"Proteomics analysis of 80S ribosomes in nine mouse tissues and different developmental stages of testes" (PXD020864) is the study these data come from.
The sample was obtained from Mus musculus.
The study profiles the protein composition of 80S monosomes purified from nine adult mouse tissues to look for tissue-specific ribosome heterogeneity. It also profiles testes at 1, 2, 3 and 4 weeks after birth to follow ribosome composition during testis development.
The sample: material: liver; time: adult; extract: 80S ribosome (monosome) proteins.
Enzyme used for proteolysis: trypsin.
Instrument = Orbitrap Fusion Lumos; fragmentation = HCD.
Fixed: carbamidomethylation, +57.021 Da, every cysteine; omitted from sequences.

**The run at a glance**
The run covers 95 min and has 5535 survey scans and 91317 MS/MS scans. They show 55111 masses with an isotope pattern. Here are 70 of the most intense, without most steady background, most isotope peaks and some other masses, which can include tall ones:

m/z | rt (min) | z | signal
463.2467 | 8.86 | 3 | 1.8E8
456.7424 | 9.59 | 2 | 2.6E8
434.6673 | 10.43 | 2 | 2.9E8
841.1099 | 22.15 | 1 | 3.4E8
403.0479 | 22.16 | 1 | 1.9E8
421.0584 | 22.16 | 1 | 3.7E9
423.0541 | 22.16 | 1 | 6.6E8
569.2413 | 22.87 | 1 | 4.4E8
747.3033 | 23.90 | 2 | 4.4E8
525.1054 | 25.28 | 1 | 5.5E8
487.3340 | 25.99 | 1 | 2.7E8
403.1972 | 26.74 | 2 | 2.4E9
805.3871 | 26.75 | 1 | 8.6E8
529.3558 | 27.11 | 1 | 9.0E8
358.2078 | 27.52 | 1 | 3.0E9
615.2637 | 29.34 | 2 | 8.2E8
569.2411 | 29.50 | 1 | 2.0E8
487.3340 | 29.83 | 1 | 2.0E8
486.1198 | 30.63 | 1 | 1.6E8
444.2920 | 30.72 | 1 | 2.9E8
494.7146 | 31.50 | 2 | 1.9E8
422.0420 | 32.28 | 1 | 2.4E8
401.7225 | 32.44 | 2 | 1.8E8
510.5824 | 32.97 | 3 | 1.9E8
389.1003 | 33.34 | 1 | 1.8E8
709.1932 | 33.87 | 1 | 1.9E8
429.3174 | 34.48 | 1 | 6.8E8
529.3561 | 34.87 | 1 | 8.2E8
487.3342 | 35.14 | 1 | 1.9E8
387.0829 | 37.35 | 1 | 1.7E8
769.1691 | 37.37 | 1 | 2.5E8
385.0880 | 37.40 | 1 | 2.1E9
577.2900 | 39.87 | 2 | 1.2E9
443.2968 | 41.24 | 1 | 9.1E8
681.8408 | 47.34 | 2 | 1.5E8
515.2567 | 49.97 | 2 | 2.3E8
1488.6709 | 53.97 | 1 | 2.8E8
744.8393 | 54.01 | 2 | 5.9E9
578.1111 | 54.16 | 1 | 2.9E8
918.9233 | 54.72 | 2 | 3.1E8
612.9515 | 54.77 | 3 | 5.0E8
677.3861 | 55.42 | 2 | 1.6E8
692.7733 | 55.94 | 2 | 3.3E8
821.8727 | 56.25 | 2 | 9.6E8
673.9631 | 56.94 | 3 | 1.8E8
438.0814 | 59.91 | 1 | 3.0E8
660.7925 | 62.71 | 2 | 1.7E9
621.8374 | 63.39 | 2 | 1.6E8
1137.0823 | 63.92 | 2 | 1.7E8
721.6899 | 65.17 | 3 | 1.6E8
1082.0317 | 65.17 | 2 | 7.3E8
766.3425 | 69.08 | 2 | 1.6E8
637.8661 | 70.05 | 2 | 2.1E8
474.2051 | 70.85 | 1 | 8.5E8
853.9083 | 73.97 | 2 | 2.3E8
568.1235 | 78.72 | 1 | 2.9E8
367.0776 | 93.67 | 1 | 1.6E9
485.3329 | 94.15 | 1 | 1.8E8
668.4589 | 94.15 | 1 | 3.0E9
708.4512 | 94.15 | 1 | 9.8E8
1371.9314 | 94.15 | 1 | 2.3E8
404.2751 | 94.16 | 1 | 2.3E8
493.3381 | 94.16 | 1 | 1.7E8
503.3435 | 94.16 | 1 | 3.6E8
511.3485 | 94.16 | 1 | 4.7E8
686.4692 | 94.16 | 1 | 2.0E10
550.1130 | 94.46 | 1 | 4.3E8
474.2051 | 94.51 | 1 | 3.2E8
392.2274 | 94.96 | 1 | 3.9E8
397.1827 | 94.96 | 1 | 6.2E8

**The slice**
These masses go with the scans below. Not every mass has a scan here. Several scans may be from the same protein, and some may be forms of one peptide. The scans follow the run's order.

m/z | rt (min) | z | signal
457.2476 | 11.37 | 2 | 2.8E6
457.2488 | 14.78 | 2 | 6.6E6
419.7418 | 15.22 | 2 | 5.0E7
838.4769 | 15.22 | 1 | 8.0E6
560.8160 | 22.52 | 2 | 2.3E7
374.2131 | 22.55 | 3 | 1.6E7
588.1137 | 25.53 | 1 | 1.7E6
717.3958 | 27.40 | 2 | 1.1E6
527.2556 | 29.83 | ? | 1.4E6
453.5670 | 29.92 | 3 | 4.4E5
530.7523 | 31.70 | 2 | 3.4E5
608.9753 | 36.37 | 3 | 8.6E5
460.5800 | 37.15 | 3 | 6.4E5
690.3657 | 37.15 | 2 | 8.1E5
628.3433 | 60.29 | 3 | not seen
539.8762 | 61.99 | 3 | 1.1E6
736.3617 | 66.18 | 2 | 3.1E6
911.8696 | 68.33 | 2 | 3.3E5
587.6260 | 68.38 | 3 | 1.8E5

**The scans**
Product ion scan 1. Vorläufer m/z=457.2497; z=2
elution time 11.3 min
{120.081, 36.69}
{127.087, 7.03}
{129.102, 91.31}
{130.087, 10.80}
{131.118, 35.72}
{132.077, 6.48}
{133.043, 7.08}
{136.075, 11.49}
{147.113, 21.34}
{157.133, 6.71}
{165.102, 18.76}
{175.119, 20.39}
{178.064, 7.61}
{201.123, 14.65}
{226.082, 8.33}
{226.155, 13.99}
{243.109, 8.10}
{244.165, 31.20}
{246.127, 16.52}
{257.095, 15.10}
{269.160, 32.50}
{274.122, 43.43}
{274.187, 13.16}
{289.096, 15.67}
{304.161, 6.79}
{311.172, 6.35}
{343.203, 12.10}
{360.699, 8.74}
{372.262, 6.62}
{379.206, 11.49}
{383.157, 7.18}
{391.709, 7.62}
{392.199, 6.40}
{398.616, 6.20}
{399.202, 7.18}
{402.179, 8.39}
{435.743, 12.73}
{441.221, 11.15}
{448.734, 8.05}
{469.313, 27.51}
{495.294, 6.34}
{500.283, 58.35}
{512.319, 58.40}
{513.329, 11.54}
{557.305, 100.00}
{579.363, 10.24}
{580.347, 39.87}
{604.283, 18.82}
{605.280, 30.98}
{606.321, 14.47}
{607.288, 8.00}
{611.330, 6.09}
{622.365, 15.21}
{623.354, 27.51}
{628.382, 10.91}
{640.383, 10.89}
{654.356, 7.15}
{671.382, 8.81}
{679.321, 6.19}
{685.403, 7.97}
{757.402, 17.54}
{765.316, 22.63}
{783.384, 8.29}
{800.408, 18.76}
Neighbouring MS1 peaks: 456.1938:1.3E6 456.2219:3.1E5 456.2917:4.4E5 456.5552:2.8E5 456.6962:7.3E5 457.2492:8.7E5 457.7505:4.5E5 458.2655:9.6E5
Matches:
1) LCQPK(+43.01)PK | 0.80
From: Large ribosomal subunit protein eL29 (Rpl29, P47915), if the peptide is right
Ions assigned: 147.113 (y1 +K), 244.165 (y2 +P), 512.319 (y4 +PK(+43.01)), 640.383 (y5 +Q), 800.408 (y6 +C), 274.122 (b2 +LC), 402.179 (b3 +Q), 129.102 (y1-H2O), 130.087 (y1-NH3), 226.155 (y2-H2O), 495.294 (y4-NH3), 623.354 (y5-NH3), 783.384 (y6-NH3), 392.199 (y6-NH3++), 246.127 (a2), 448.734 (precursor-NH3++), 133.043 (imm(C(cam)))

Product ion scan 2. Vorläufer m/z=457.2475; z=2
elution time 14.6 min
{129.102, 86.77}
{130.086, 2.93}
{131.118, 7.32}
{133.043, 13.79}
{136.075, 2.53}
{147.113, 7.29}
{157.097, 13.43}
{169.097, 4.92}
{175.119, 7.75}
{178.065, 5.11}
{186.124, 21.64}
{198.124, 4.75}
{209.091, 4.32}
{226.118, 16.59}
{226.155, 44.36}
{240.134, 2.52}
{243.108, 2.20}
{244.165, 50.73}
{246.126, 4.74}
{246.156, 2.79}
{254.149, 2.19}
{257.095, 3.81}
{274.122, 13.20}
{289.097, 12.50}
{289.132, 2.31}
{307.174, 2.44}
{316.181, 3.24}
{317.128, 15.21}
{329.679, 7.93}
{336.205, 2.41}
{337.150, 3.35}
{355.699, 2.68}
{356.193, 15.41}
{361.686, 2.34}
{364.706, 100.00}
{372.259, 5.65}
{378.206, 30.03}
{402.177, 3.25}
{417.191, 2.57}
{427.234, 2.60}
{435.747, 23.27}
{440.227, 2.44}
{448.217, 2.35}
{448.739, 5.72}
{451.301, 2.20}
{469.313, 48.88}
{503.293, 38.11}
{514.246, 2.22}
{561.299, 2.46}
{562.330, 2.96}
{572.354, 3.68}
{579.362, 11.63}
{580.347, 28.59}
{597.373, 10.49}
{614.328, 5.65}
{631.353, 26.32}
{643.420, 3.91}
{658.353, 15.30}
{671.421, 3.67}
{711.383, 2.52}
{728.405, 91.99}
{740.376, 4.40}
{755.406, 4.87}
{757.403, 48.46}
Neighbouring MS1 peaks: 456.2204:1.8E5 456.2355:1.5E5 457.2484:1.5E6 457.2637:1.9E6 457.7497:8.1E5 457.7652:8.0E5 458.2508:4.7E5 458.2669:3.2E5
Matches:
1) (+43.01)-LCQPKPK | 0.90
From: Large ribosomal subunit protein eL29 (Rpl29, P47915)
Ions assigned: 147.113 (y1 +K), 244.165 (y2 +P), 372.259 (y3 +K), 469.313 (y4 +P), 597.373 (y5 +Q), 757.403 (y6 +C), 157.097 (b1 +(+43.01)-L), 317.128 (b2 +C), 130.086 (y1-NH3), 226.155 (y2-H2O), 451.301 (y4-H2O), 580.347 (y5-NH3), 740.376 (y6-NH3), 129.102 (a1), 289.132 (a2), 417.191 (a3), 448.739 (precursor-NH3++), 514.246 (CQPK internal), 133.043 (imm(C(cam)))

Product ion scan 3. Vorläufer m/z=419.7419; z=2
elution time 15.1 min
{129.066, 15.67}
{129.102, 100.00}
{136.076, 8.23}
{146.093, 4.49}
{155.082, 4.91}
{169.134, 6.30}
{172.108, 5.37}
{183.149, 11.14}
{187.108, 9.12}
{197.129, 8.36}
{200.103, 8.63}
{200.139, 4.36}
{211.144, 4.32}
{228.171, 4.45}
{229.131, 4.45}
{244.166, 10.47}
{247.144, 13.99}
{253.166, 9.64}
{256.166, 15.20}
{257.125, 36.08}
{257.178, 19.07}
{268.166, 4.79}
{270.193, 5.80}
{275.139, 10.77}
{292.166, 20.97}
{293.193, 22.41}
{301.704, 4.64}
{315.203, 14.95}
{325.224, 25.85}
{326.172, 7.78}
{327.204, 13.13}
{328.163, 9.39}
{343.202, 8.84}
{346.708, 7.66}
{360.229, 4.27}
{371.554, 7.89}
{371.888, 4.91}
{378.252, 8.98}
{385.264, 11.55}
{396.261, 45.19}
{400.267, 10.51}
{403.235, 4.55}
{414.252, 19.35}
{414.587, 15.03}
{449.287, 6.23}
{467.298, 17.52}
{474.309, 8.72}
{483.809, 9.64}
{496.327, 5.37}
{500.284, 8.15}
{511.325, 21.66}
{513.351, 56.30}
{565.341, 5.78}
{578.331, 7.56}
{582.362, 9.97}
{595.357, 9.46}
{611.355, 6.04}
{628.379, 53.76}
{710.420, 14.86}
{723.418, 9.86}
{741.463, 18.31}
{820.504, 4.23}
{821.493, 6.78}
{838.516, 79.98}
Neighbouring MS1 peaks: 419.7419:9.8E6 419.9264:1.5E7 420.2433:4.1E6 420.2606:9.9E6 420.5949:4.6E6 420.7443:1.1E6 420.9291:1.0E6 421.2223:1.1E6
Matches:
1) GAQAPVKAP | 0.99
From: Large ribosomal subunit protein eL29 (Rpl29, P47915)
Ions assigned: 187.108 (y2 +AP), 315.203 (y3 +K), 511.325 (y5 +PV), 256.166 (y5++), 582.362 (y6 +A), 710.420 (y7 +Q), 129.066 (b2 +GA), 257.125 (b3 +Q), 328.163 (b4 +A), 723.418 (b8), 396.261 (y4-H2O), 565.341 (y6-NH3), 229.131 (a3)
Looks chimeric with: KYKPLDLRPK (3+, m/z 419.93): 244.166 (y2), 292.166 (b2), 400.267 (y3), 513.351 (y4), 628.379 (y5), 741.463 (y6), 838.516 (y7)

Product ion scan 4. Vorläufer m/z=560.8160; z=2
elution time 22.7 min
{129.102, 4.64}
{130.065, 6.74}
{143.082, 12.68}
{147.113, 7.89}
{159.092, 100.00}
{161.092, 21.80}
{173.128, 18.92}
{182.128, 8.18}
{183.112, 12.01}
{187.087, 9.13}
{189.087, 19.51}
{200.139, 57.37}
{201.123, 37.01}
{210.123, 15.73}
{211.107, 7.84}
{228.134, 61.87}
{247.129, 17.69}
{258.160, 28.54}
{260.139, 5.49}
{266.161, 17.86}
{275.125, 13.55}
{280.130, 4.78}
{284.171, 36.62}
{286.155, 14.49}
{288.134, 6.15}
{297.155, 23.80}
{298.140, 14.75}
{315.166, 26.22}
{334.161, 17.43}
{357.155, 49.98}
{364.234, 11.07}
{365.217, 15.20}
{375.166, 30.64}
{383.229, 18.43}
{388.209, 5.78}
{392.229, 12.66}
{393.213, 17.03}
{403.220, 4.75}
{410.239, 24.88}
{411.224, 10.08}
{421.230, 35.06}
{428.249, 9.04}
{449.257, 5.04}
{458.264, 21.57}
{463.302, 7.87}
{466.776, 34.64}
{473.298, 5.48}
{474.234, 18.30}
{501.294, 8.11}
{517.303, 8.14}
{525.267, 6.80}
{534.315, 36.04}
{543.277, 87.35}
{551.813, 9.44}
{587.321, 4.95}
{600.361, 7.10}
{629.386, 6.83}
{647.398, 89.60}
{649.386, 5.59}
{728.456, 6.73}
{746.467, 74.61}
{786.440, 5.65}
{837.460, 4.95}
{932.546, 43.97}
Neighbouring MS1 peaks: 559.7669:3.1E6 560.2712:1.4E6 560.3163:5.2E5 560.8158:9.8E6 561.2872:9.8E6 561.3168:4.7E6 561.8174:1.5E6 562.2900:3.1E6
Matches:
1) STWVILHHK | 0.99
From: Cytochrome b5 (Cyb5a, P56395)
Ions assigned: 147.113 (y1 +K), 284.171 (y2 +H), 421.230 (y3 +H), 534.315 (y4 +L), 647.398 (y5 +I), 746.467 (y6 +V), 932.546 (y7 +W), 466.776 (y7++), 517.303 (y8++ +T), 189.087 (b2 +ST), 375.166 (b3 +W), 474.234 (b4 +V), 587.321 (b5 +I), 837.460 (b7 +LH), 129.102 (y1-H2O), 266.161 (y2-H2O), 403.220 (y3-H2O), 458.264 (y7-NH3++), 357.155 (b3-H2O), 161.092 (a2), 551.813 (precursor-H2O++), 247.129 (HH-CO internal), 258.160 (WV-CO internal), 260.139 (TW-CO internal), 275.125 (HH internal), 286.155 (WV internal), 288.134 (TW internal), 364.234 (ILH internal), 388.209 (LHH internal), 463.302 (VILH internal), 501.294 (ILHH internal), 159.092 (imm(W))

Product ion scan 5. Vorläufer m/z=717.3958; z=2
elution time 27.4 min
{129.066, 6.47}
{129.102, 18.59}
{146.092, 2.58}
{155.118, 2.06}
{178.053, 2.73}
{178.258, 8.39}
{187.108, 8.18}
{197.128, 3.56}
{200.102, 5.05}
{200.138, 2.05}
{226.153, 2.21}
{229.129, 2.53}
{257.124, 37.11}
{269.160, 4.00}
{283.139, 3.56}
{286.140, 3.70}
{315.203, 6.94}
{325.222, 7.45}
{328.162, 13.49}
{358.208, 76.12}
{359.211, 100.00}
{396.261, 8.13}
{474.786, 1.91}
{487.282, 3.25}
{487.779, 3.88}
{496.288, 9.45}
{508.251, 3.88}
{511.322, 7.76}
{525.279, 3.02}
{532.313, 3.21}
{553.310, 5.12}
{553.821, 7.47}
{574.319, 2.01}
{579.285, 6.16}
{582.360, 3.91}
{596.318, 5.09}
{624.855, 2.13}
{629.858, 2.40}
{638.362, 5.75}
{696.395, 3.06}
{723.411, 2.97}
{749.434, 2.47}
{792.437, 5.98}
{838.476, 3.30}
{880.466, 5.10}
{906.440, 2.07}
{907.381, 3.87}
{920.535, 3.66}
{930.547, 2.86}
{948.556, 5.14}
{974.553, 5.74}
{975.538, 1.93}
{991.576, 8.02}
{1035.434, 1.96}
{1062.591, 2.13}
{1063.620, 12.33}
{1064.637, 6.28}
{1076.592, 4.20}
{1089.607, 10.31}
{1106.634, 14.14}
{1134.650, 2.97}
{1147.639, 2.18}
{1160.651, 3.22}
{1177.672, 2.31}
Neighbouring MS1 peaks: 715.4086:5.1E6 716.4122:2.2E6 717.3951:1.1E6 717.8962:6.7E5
Against scan 3, the neutral mass is about 595.31 Da heavier. Recurring here: that scan's b2, b3, b4, y2, y3, y5 and y6. Moved by the same mass, divided by the ion's charge: that scan's y5++ to 553.821 (y11++ here).
Matches:
1) GAQAPK(+43.01)GAQAPVKAP | 0.90
From: Large ribosomal subunit protein eL29 (Rpl29, P47915)
Ions assigned: 187.108 (y2 +AP), 315.203 (y3 +K), 511.322 (y5 +PV), 582.360 (y6 +A), 838.476 (y9 +GAQ), 1106.634 (y11 +PK(+43.01)), 553.821 (y11++), 1177.672 (y12 +A), 129.066 (b2 +GA), 257.124 (b3 +Q), 328.162 (b4 +A), 596.318 (b6 +PK(+43.01)), 396.261 (y4-H2O), 1089.607 (y11-NH3), 1160.651 (y12-NH3), 579.285 (b6-NH3), 906.440 (b10-NH3), 229.129 (a3), 325.222 (PVK internal), 525.279 (PK(+43.01)GAQ internal)

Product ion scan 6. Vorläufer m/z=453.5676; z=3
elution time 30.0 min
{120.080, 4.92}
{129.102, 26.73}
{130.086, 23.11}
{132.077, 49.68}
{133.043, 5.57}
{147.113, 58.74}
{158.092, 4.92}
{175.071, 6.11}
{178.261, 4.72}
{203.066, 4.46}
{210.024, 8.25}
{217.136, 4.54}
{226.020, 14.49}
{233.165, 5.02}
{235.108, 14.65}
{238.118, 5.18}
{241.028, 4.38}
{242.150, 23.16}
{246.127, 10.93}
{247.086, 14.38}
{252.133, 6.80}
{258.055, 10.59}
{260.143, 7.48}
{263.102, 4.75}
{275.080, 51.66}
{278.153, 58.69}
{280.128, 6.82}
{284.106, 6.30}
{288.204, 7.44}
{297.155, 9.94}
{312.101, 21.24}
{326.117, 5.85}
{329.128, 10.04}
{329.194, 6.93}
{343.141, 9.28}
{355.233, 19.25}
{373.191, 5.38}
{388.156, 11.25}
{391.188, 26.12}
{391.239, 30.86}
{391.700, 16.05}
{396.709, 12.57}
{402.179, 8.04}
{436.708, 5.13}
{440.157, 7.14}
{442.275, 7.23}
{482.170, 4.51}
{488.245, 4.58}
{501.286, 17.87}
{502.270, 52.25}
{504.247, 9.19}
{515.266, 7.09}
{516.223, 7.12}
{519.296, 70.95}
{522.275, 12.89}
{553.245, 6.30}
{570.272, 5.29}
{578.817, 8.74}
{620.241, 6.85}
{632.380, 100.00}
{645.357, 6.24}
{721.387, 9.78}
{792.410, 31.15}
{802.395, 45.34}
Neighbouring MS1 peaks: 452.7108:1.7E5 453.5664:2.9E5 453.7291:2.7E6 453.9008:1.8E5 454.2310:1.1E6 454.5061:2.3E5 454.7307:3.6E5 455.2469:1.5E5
Matches:
1) DSLFVRHPEMK | 0.99
From: Protein CREG1 (Creg1, O88668)
Ions assigned: 147.113 (y1 +K), 278.153 (y2 +M), 504.247 (y4 +PE), 522.275 (y8++), 578.817 (y9++ +L), 203.066 (b2 +DS), 129.102 (y1-H2O), 130.086 (y1-NH3), 260.143 (y2-H2O), 175.071 (a2), 120.080 (imm(F))
Looks chimeric with: NCIQLMK (2+, m/z 453.73): 275.080 (b2), 391.239 (y3), 516.223 (b4), 519.296 (y4), 632.380 (y5), 792.410 (y6)

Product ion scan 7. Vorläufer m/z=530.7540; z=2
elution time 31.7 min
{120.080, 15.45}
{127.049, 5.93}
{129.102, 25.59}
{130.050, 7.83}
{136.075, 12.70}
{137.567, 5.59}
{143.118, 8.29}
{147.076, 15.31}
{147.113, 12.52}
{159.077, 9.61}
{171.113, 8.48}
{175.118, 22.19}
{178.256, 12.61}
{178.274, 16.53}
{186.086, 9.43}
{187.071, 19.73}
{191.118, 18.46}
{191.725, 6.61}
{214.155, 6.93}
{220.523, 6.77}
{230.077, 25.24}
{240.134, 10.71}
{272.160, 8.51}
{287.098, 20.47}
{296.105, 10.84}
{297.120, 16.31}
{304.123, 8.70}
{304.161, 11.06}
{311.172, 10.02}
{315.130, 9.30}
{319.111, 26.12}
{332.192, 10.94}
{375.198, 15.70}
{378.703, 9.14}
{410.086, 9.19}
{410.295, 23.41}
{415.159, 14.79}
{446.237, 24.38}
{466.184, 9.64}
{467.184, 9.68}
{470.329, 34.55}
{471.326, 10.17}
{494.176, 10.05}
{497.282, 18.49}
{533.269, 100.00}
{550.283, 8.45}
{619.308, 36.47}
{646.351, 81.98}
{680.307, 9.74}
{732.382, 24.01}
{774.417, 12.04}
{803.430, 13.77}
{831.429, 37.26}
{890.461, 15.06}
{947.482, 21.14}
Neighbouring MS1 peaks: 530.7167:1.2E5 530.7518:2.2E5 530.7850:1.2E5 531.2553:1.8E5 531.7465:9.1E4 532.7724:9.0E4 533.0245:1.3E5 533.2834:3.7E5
Matches:
1) (+43.01)-GEGQLSAAER | 0.90
From: Elongation factor 2 (Eef2, P58252)
Ions assigned: 175.118 (y1 +R), 304.161 (y2 +E), 375.198 (y3 +A), 446.237 (y4 +A), 533.269 (y5 +S), 646.351 (y6 +L), 774.417 (y7 +Q), 831.429 (y8 +G), 230.077 (b2 +(+43.01)-GE), 287.098 (b3 +G), 415.159 (b4 +Q), 378.703 (y7-H2O++), 272.160 (LSA internal), 297.120 (EGQ-H2O internal), 315.130 (EGQ internal)

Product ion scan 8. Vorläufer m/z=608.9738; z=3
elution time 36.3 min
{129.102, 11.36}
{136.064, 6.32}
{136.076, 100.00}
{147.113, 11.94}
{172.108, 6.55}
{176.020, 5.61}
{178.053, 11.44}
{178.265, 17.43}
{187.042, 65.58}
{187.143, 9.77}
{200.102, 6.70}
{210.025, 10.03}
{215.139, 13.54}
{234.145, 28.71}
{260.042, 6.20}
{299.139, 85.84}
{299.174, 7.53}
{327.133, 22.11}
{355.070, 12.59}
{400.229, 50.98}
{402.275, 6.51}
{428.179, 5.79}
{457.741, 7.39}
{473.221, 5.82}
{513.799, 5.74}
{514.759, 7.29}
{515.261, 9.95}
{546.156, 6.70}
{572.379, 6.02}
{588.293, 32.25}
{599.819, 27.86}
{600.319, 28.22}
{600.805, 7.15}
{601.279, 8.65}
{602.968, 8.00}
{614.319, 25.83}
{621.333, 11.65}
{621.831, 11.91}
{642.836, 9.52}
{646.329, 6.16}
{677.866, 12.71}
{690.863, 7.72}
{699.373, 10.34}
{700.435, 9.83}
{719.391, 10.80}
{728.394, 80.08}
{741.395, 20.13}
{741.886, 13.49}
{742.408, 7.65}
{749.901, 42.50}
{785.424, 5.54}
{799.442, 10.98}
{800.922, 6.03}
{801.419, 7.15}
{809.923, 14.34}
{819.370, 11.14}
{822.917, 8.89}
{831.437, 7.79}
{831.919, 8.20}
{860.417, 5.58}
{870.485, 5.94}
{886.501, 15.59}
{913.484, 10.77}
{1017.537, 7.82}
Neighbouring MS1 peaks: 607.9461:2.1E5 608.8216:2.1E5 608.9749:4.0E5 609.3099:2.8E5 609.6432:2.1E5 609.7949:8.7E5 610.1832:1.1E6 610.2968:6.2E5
Matches:
1) YYTLEEIQK(+43.01)HKDSK | 0.80
From: Cytochrome b5 (Cyb5a, P56395), if the peptide is right
Ions assigned: 147.113 (y1 +K), 234.145 (y2 +S), 614.319 (y5 +HKD), 785.424 (y6 +K(+43.01)), 913.484 (y7 +Q), 642.836 (y10++ +EEI), 699.373 (y11++ +L), 749.901 (y12++ +T), 831.437 (y13++ +Y), 327.133 (b2 +YY), 428.179 (b3 +T), 129.102 (y1-H2O), 690.863 (y11-NH3++), 741.395 (y12-NH3++), 822.917 (y13-NH3++), 299.139 (a2), 602.968 (precursor-H2O+++), 473.221 (TLEE internal), 136.076 (imm(Y))

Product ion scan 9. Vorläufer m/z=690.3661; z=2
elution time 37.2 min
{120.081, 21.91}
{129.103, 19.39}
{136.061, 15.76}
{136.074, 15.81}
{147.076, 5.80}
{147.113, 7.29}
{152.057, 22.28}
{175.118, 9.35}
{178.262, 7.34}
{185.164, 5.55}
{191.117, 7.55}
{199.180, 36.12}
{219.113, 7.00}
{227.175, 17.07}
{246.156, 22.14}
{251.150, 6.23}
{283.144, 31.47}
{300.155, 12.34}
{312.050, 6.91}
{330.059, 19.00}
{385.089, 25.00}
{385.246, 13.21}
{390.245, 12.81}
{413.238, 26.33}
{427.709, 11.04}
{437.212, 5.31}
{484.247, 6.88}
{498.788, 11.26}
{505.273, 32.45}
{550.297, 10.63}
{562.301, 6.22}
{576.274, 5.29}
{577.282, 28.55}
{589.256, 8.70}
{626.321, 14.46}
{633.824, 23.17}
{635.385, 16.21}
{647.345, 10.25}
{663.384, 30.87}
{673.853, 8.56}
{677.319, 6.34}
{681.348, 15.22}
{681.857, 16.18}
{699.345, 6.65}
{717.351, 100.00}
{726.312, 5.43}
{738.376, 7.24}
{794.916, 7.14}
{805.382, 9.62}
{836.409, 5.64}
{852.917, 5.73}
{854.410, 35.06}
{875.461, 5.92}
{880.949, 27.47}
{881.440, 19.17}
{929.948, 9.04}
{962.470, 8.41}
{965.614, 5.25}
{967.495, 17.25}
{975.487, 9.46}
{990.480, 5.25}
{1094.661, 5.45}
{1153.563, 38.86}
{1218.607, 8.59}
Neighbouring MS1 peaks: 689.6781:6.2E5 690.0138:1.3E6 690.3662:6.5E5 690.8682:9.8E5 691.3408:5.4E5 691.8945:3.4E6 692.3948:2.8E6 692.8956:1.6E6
Matches:
1) IIGELHPDDRSK | 0.99
From: Cytochrome b5 (Cyb5a, P56395)
Ions assigned: 147.113 (y1 +K), 390.245 (y3 +RS), 505.273 (y4 +D), 717.351 (y6 +PD), 854.410 (y7 +H), 427.709 (y7++), 967.495 (y8 +L), 484.247 (y8++), 1153.563 (y10 +GE), 577.282 (y10++), 633.824 (y11++ +I), 227.175 (b2 +II), 413.238 (b4 +GE), 663.384 (b6 +LH), 875.461 (b8 +PD), 990.480 (b9 +D), 129.103 (y1-H2O), 699.345 (y6-H2O), 199.180 (a2), 385.246 (a4), 635.385 (a6), 681.857 (precursor-NH3++), 251.150 (LH internal), 300.155 (IGE internal), 437.212 (GELH internal)

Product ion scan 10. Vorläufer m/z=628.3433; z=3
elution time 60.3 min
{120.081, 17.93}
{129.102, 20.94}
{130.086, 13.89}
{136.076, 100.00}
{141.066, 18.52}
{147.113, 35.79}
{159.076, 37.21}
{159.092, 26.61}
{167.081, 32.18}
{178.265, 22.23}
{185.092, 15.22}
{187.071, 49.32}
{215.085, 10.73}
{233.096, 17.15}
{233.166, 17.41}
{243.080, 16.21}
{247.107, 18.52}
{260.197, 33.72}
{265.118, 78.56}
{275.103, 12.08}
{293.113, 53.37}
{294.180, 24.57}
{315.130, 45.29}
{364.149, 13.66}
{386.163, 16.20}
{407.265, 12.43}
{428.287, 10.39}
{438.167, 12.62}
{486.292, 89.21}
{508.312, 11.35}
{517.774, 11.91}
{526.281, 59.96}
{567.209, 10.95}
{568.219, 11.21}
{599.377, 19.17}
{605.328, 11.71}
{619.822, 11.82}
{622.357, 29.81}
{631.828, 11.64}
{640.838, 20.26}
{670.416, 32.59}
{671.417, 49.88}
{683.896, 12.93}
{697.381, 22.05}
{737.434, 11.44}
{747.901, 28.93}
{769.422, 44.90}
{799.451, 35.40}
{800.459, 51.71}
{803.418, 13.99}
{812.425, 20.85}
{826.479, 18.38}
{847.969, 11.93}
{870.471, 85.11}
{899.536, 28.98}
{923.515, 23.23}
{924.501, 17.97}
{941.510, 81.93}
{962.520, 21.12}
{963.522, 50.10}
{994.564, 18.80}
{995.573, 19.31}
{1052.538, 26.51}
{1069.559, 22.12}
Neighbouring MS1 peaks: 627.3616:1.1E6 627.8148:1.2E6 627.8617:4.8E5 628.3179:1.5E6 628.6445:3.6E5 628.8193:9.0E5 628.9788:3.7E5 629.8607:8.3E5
Matches: no reliable match

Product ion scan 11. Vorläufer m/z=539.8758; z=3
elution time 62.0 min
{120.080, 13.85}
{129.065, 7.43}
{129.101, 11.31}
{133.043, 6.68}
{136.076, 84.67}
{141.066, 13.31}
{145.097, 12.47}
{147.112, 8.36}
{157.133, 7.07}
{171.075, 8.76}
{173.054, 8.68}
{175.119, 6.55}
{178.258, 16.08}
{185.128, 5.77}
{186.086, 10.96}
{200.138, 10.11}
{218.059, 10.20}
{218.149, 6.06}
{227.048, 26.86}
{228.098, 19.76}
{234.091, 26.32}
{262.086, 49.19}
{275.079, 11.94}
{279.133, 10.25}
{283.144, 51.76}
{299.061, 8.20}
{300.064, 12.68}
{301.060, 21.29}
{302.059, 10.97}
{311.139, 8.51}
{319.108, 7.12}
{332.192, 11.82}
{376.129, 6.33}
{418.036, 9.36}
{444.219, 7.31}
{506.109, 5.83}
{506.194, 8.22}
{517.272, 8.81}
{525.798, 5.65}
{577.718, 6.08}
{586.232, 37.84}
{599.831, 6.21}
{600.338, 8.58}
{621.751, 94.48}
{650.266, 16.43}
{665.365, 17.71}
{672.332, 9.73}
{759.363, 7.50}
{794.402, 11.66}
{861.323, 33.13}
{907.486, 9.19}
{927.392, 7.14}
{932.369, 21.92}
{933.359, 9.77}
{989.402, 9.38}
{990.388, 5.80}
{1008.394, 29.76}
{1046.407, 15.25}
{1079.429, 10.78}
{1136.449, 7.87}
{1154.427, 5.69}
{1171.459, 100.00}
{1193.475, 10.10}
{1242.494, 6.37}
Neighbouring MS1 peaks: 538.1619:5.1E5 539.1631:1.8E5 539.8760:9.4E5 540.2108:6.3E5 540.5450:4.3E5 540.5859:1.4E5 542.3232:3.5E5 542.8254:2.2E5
Matches: no confident match

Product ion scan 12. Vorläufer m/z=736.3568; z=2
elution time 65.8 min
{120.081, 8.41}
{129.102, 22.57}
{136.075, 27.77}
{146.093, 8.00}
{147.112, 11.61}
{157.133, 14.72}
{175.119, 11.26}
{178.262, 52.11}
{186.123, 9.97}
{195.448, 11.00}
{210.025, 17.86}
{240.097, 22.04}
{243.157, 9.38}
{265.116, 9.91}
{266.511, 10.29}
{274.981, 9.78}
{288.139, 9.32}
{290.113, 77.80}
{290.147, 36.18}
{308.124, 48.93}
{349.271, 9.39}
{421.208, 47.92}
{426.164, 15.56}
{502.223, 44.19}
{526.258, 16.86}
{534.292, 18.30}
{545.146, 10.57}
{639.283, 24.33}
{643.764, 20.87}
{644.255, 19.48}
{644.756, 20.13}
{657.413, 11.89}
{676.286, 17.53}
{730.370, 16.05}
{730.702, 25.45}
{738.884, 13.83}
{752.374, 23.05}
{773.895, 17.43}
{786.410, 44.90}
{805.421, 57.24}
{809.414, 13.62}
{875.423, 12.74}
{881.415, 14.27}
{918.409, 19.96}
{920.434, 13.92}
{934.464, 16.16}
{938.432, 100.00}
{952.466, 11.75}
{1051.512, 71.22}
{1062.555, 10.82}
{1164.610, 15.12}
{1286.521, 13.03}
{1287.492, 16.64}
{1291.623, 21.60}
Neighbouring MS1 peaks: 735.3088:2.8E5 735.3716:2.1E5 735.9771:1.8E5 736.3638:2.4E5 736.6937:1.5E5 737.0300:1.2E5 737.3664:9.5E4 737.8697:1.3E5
Matches:
1) (+43.01)-TYIIGELHPDDR | 0.90
From: Cytochrome b5 (Cyb5a, P56395)
Ions assigned: 175.119 (y1 +R), 290.147 (y2 +D), 502.223 (y4 +PD), 639.283 (y5 +H), 752.374 (y6 +L), 881.415 (y7 +E), 938.432 (y8 +G), 1051.512 (y9 +I), 526.258 (y9++), 1164.610 (y10 +I), 308.124 (b2 +(+43.01)-TY), 421.208 (b3 +I), 534.292 (b4 +I), 920.434 (y8-H2O), 290.113 (b2-H2O), 136.075 (imm(Y))

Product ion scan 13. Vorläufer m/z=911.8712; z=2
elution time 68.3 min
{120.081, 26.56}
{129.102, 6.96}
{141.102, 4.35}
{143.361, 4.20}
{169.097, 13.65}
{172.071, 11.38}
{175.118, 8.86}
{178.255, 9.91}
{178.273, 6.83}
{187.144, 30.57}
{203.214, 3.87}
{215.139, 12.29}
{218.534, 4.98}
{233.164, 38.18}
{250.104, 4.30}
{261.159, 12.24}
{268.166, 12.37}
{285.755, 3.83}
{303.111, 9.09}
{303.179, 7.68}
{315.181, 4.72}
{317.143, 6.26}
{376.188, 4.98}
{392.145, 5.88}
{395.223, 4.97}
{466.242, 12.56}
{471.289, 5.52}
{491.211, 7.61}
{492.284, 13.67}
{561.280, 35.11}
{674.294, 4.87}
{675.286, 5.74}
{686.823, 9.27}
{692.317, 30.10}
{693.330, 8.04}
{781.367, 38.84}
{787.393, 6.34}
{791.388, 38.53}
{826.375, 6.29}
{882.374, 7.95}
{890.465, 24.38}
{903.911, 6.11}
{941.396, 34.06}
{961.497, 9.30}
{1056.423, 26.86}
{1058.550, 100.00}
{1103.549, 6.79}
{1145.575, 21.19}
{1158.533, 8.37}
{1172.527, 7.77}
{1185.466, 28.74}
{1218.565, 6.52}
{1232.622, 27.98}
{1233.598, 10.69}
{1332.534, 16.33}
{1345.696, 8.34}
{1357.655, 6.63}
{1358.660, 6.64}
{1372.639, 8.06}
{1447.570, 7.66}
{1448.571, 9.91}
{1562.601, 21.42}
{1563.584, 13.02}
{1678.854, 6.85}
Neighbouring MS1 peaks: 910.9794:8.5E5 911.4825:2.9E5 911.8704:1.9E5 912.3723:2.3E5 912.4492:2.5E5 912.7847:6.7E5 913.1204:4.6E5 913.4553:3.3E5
Matches:
1) FLDDFEDCPSMYQR | 0.99
From: Gamma-glutamylaminecyclotransferase (Ggact, Q923B0)
Ions assigned: 175.118 (y1 +R), 303.179 (y2 +Q), 466.242 (y3 +Y), 781.367 (y6 +PSM), 941.396 (y7 +C), 1056.423 (y8 +D), 1185.466 (y9 +E), 1332.534 (y10 +F), 1447.570 (y11 +D), 1562.601 (y12 +D), 261.159 (b2 +FL), 376.188 (b3 +D), 491.211 (b4 +D), 233.164 (a2), 392.145 (DFE internal), 120.081 (imm(F)), 1448.571 (y11 isotope)
Looks chimeric with: TITSQWKEEDATLSSPAVVMPTMGR (3+, m/z 912.45): 215.139 (b2), 561.280 (y5), 692.317 (y6), 791.388 (y7), 890.465 (y8), 961.497 (y9), 1058.550 (y10), 1145.575 (y11), 1218.565 (b10), 1345.696 (y13)

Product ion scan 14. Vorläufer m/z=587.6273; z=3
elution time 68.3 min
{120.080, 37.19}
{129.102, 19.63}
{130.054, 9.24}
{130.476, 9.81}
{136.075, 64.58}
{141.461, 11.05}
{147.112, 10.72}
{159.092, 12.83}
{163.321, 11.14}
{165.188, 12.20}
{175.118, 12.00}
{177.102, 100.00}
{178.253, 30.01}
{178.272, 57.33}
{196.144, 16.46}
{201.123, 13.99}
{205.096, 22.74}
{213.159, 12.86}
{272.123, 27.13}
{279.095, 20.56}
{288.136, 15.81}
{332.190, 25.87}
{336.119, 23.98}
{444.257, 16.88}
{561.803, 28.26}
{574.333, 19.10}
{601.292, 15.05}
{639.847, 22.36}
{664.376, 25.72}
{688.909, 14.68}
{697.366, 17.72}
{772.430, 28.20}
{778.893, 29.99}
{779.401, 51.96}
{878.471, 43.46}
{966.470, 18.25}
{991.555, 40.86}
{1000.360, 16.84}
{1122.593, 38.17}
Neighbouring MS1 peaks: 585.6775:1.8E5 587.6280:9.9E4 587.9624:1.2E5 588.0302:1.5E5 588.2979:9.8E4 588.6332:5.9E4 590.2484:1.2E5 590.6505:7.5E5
Matches:
1) GFYDGVMLVDGFKGQK | 0.99
From: Leucine--tRNA ligase, cytoplasmic (Lars1, Q8BMJ2)
Ions assigned: 147.112 (y1 +K), 332.190 (y3 +GQ), 664.376 (y6 +GFK), 779.401 (y7 +D), 878.471 (y8 +V), 991.555 (y9 +L), 1122.593 (y10 +M), 561.803 (y10++), 639.847 (y12++ +GV), 697.366 (y13++ +D), 778.893 (y14++ +Y), 205.096 (b2 +GF), 129.102 (y1-H2O), 177.102 (a2), 213.159 (LV internal), 272.123 (DGV internal), 279.095 (YD internal), 288.136 (GVM internal), 336.119 (YDG internal), 120.080 (imm(F)), 136.075 (imm(Y))

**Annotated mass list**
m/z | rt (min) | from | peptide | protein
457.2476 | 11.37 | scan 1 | LCQPK(+43.01)PK (uncertain) | Rpl29, if the peptide is right
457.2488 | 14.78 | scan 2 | (+43.01)-LCQPKPK | Rpl29
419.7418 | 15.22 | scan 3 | GAQAPVKAP | Rpl29
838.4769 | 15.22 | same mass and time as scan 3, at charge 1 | GAQAPVKAP | Rpl29
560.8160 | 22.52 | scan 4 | STWVILHHK | Cyb5a
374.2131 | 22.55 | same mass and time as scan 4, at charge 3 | STWVILHHK | Cyb5a
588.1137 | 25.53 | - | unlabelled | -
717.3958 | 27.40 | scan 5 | GAQAPK(+43.01)GAQAPVKAP | Rpl29
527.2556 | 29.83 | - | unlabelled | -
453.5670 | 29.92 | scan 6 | DSLFVRHPEMK | Creg1
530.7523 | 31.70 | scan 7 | (+43.01)-GEGQLSAAER | Eef2
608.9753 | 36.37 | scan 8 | YYTLEEIQK(+43.01)HKDSK (uncertain) | Cyb5a, if the peptide is right
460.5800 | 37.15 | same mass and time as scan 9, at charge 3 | IIGELHPDDRSK | Cyb5a
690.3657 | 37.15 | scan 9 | IIGELHPDDRSK | Cyb5a
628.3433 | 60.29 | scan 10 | unlabelled | -
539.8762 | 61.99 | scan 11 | unlabelled | -
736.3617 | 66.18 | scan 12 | (+43.01)-TYIIGELHPDDR | Cyb5a
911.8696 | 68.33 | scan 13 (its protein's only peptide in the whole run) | FLDDFEDCPSMYQR | Ggact (rests on one peptide)
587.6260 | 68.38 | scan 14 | GFYDGVMLVDGFKGQK | Lars1

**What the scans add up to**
- Scans 2, 3 and 5: 3 peptides of Large ribosomal subunit protein eL29 (Rpl29, P47915). These scans cover residues 116-122 and 146-160 of its 160 residues. Scan 1 may belong here too.
- Scans 4, 9 and 12: 3 peptides of Cytochrome b5 (Cyb5a, P56395). These scans cover residues 25-33 and 78-91 of its 134 residues. Scan 8 may belong here too.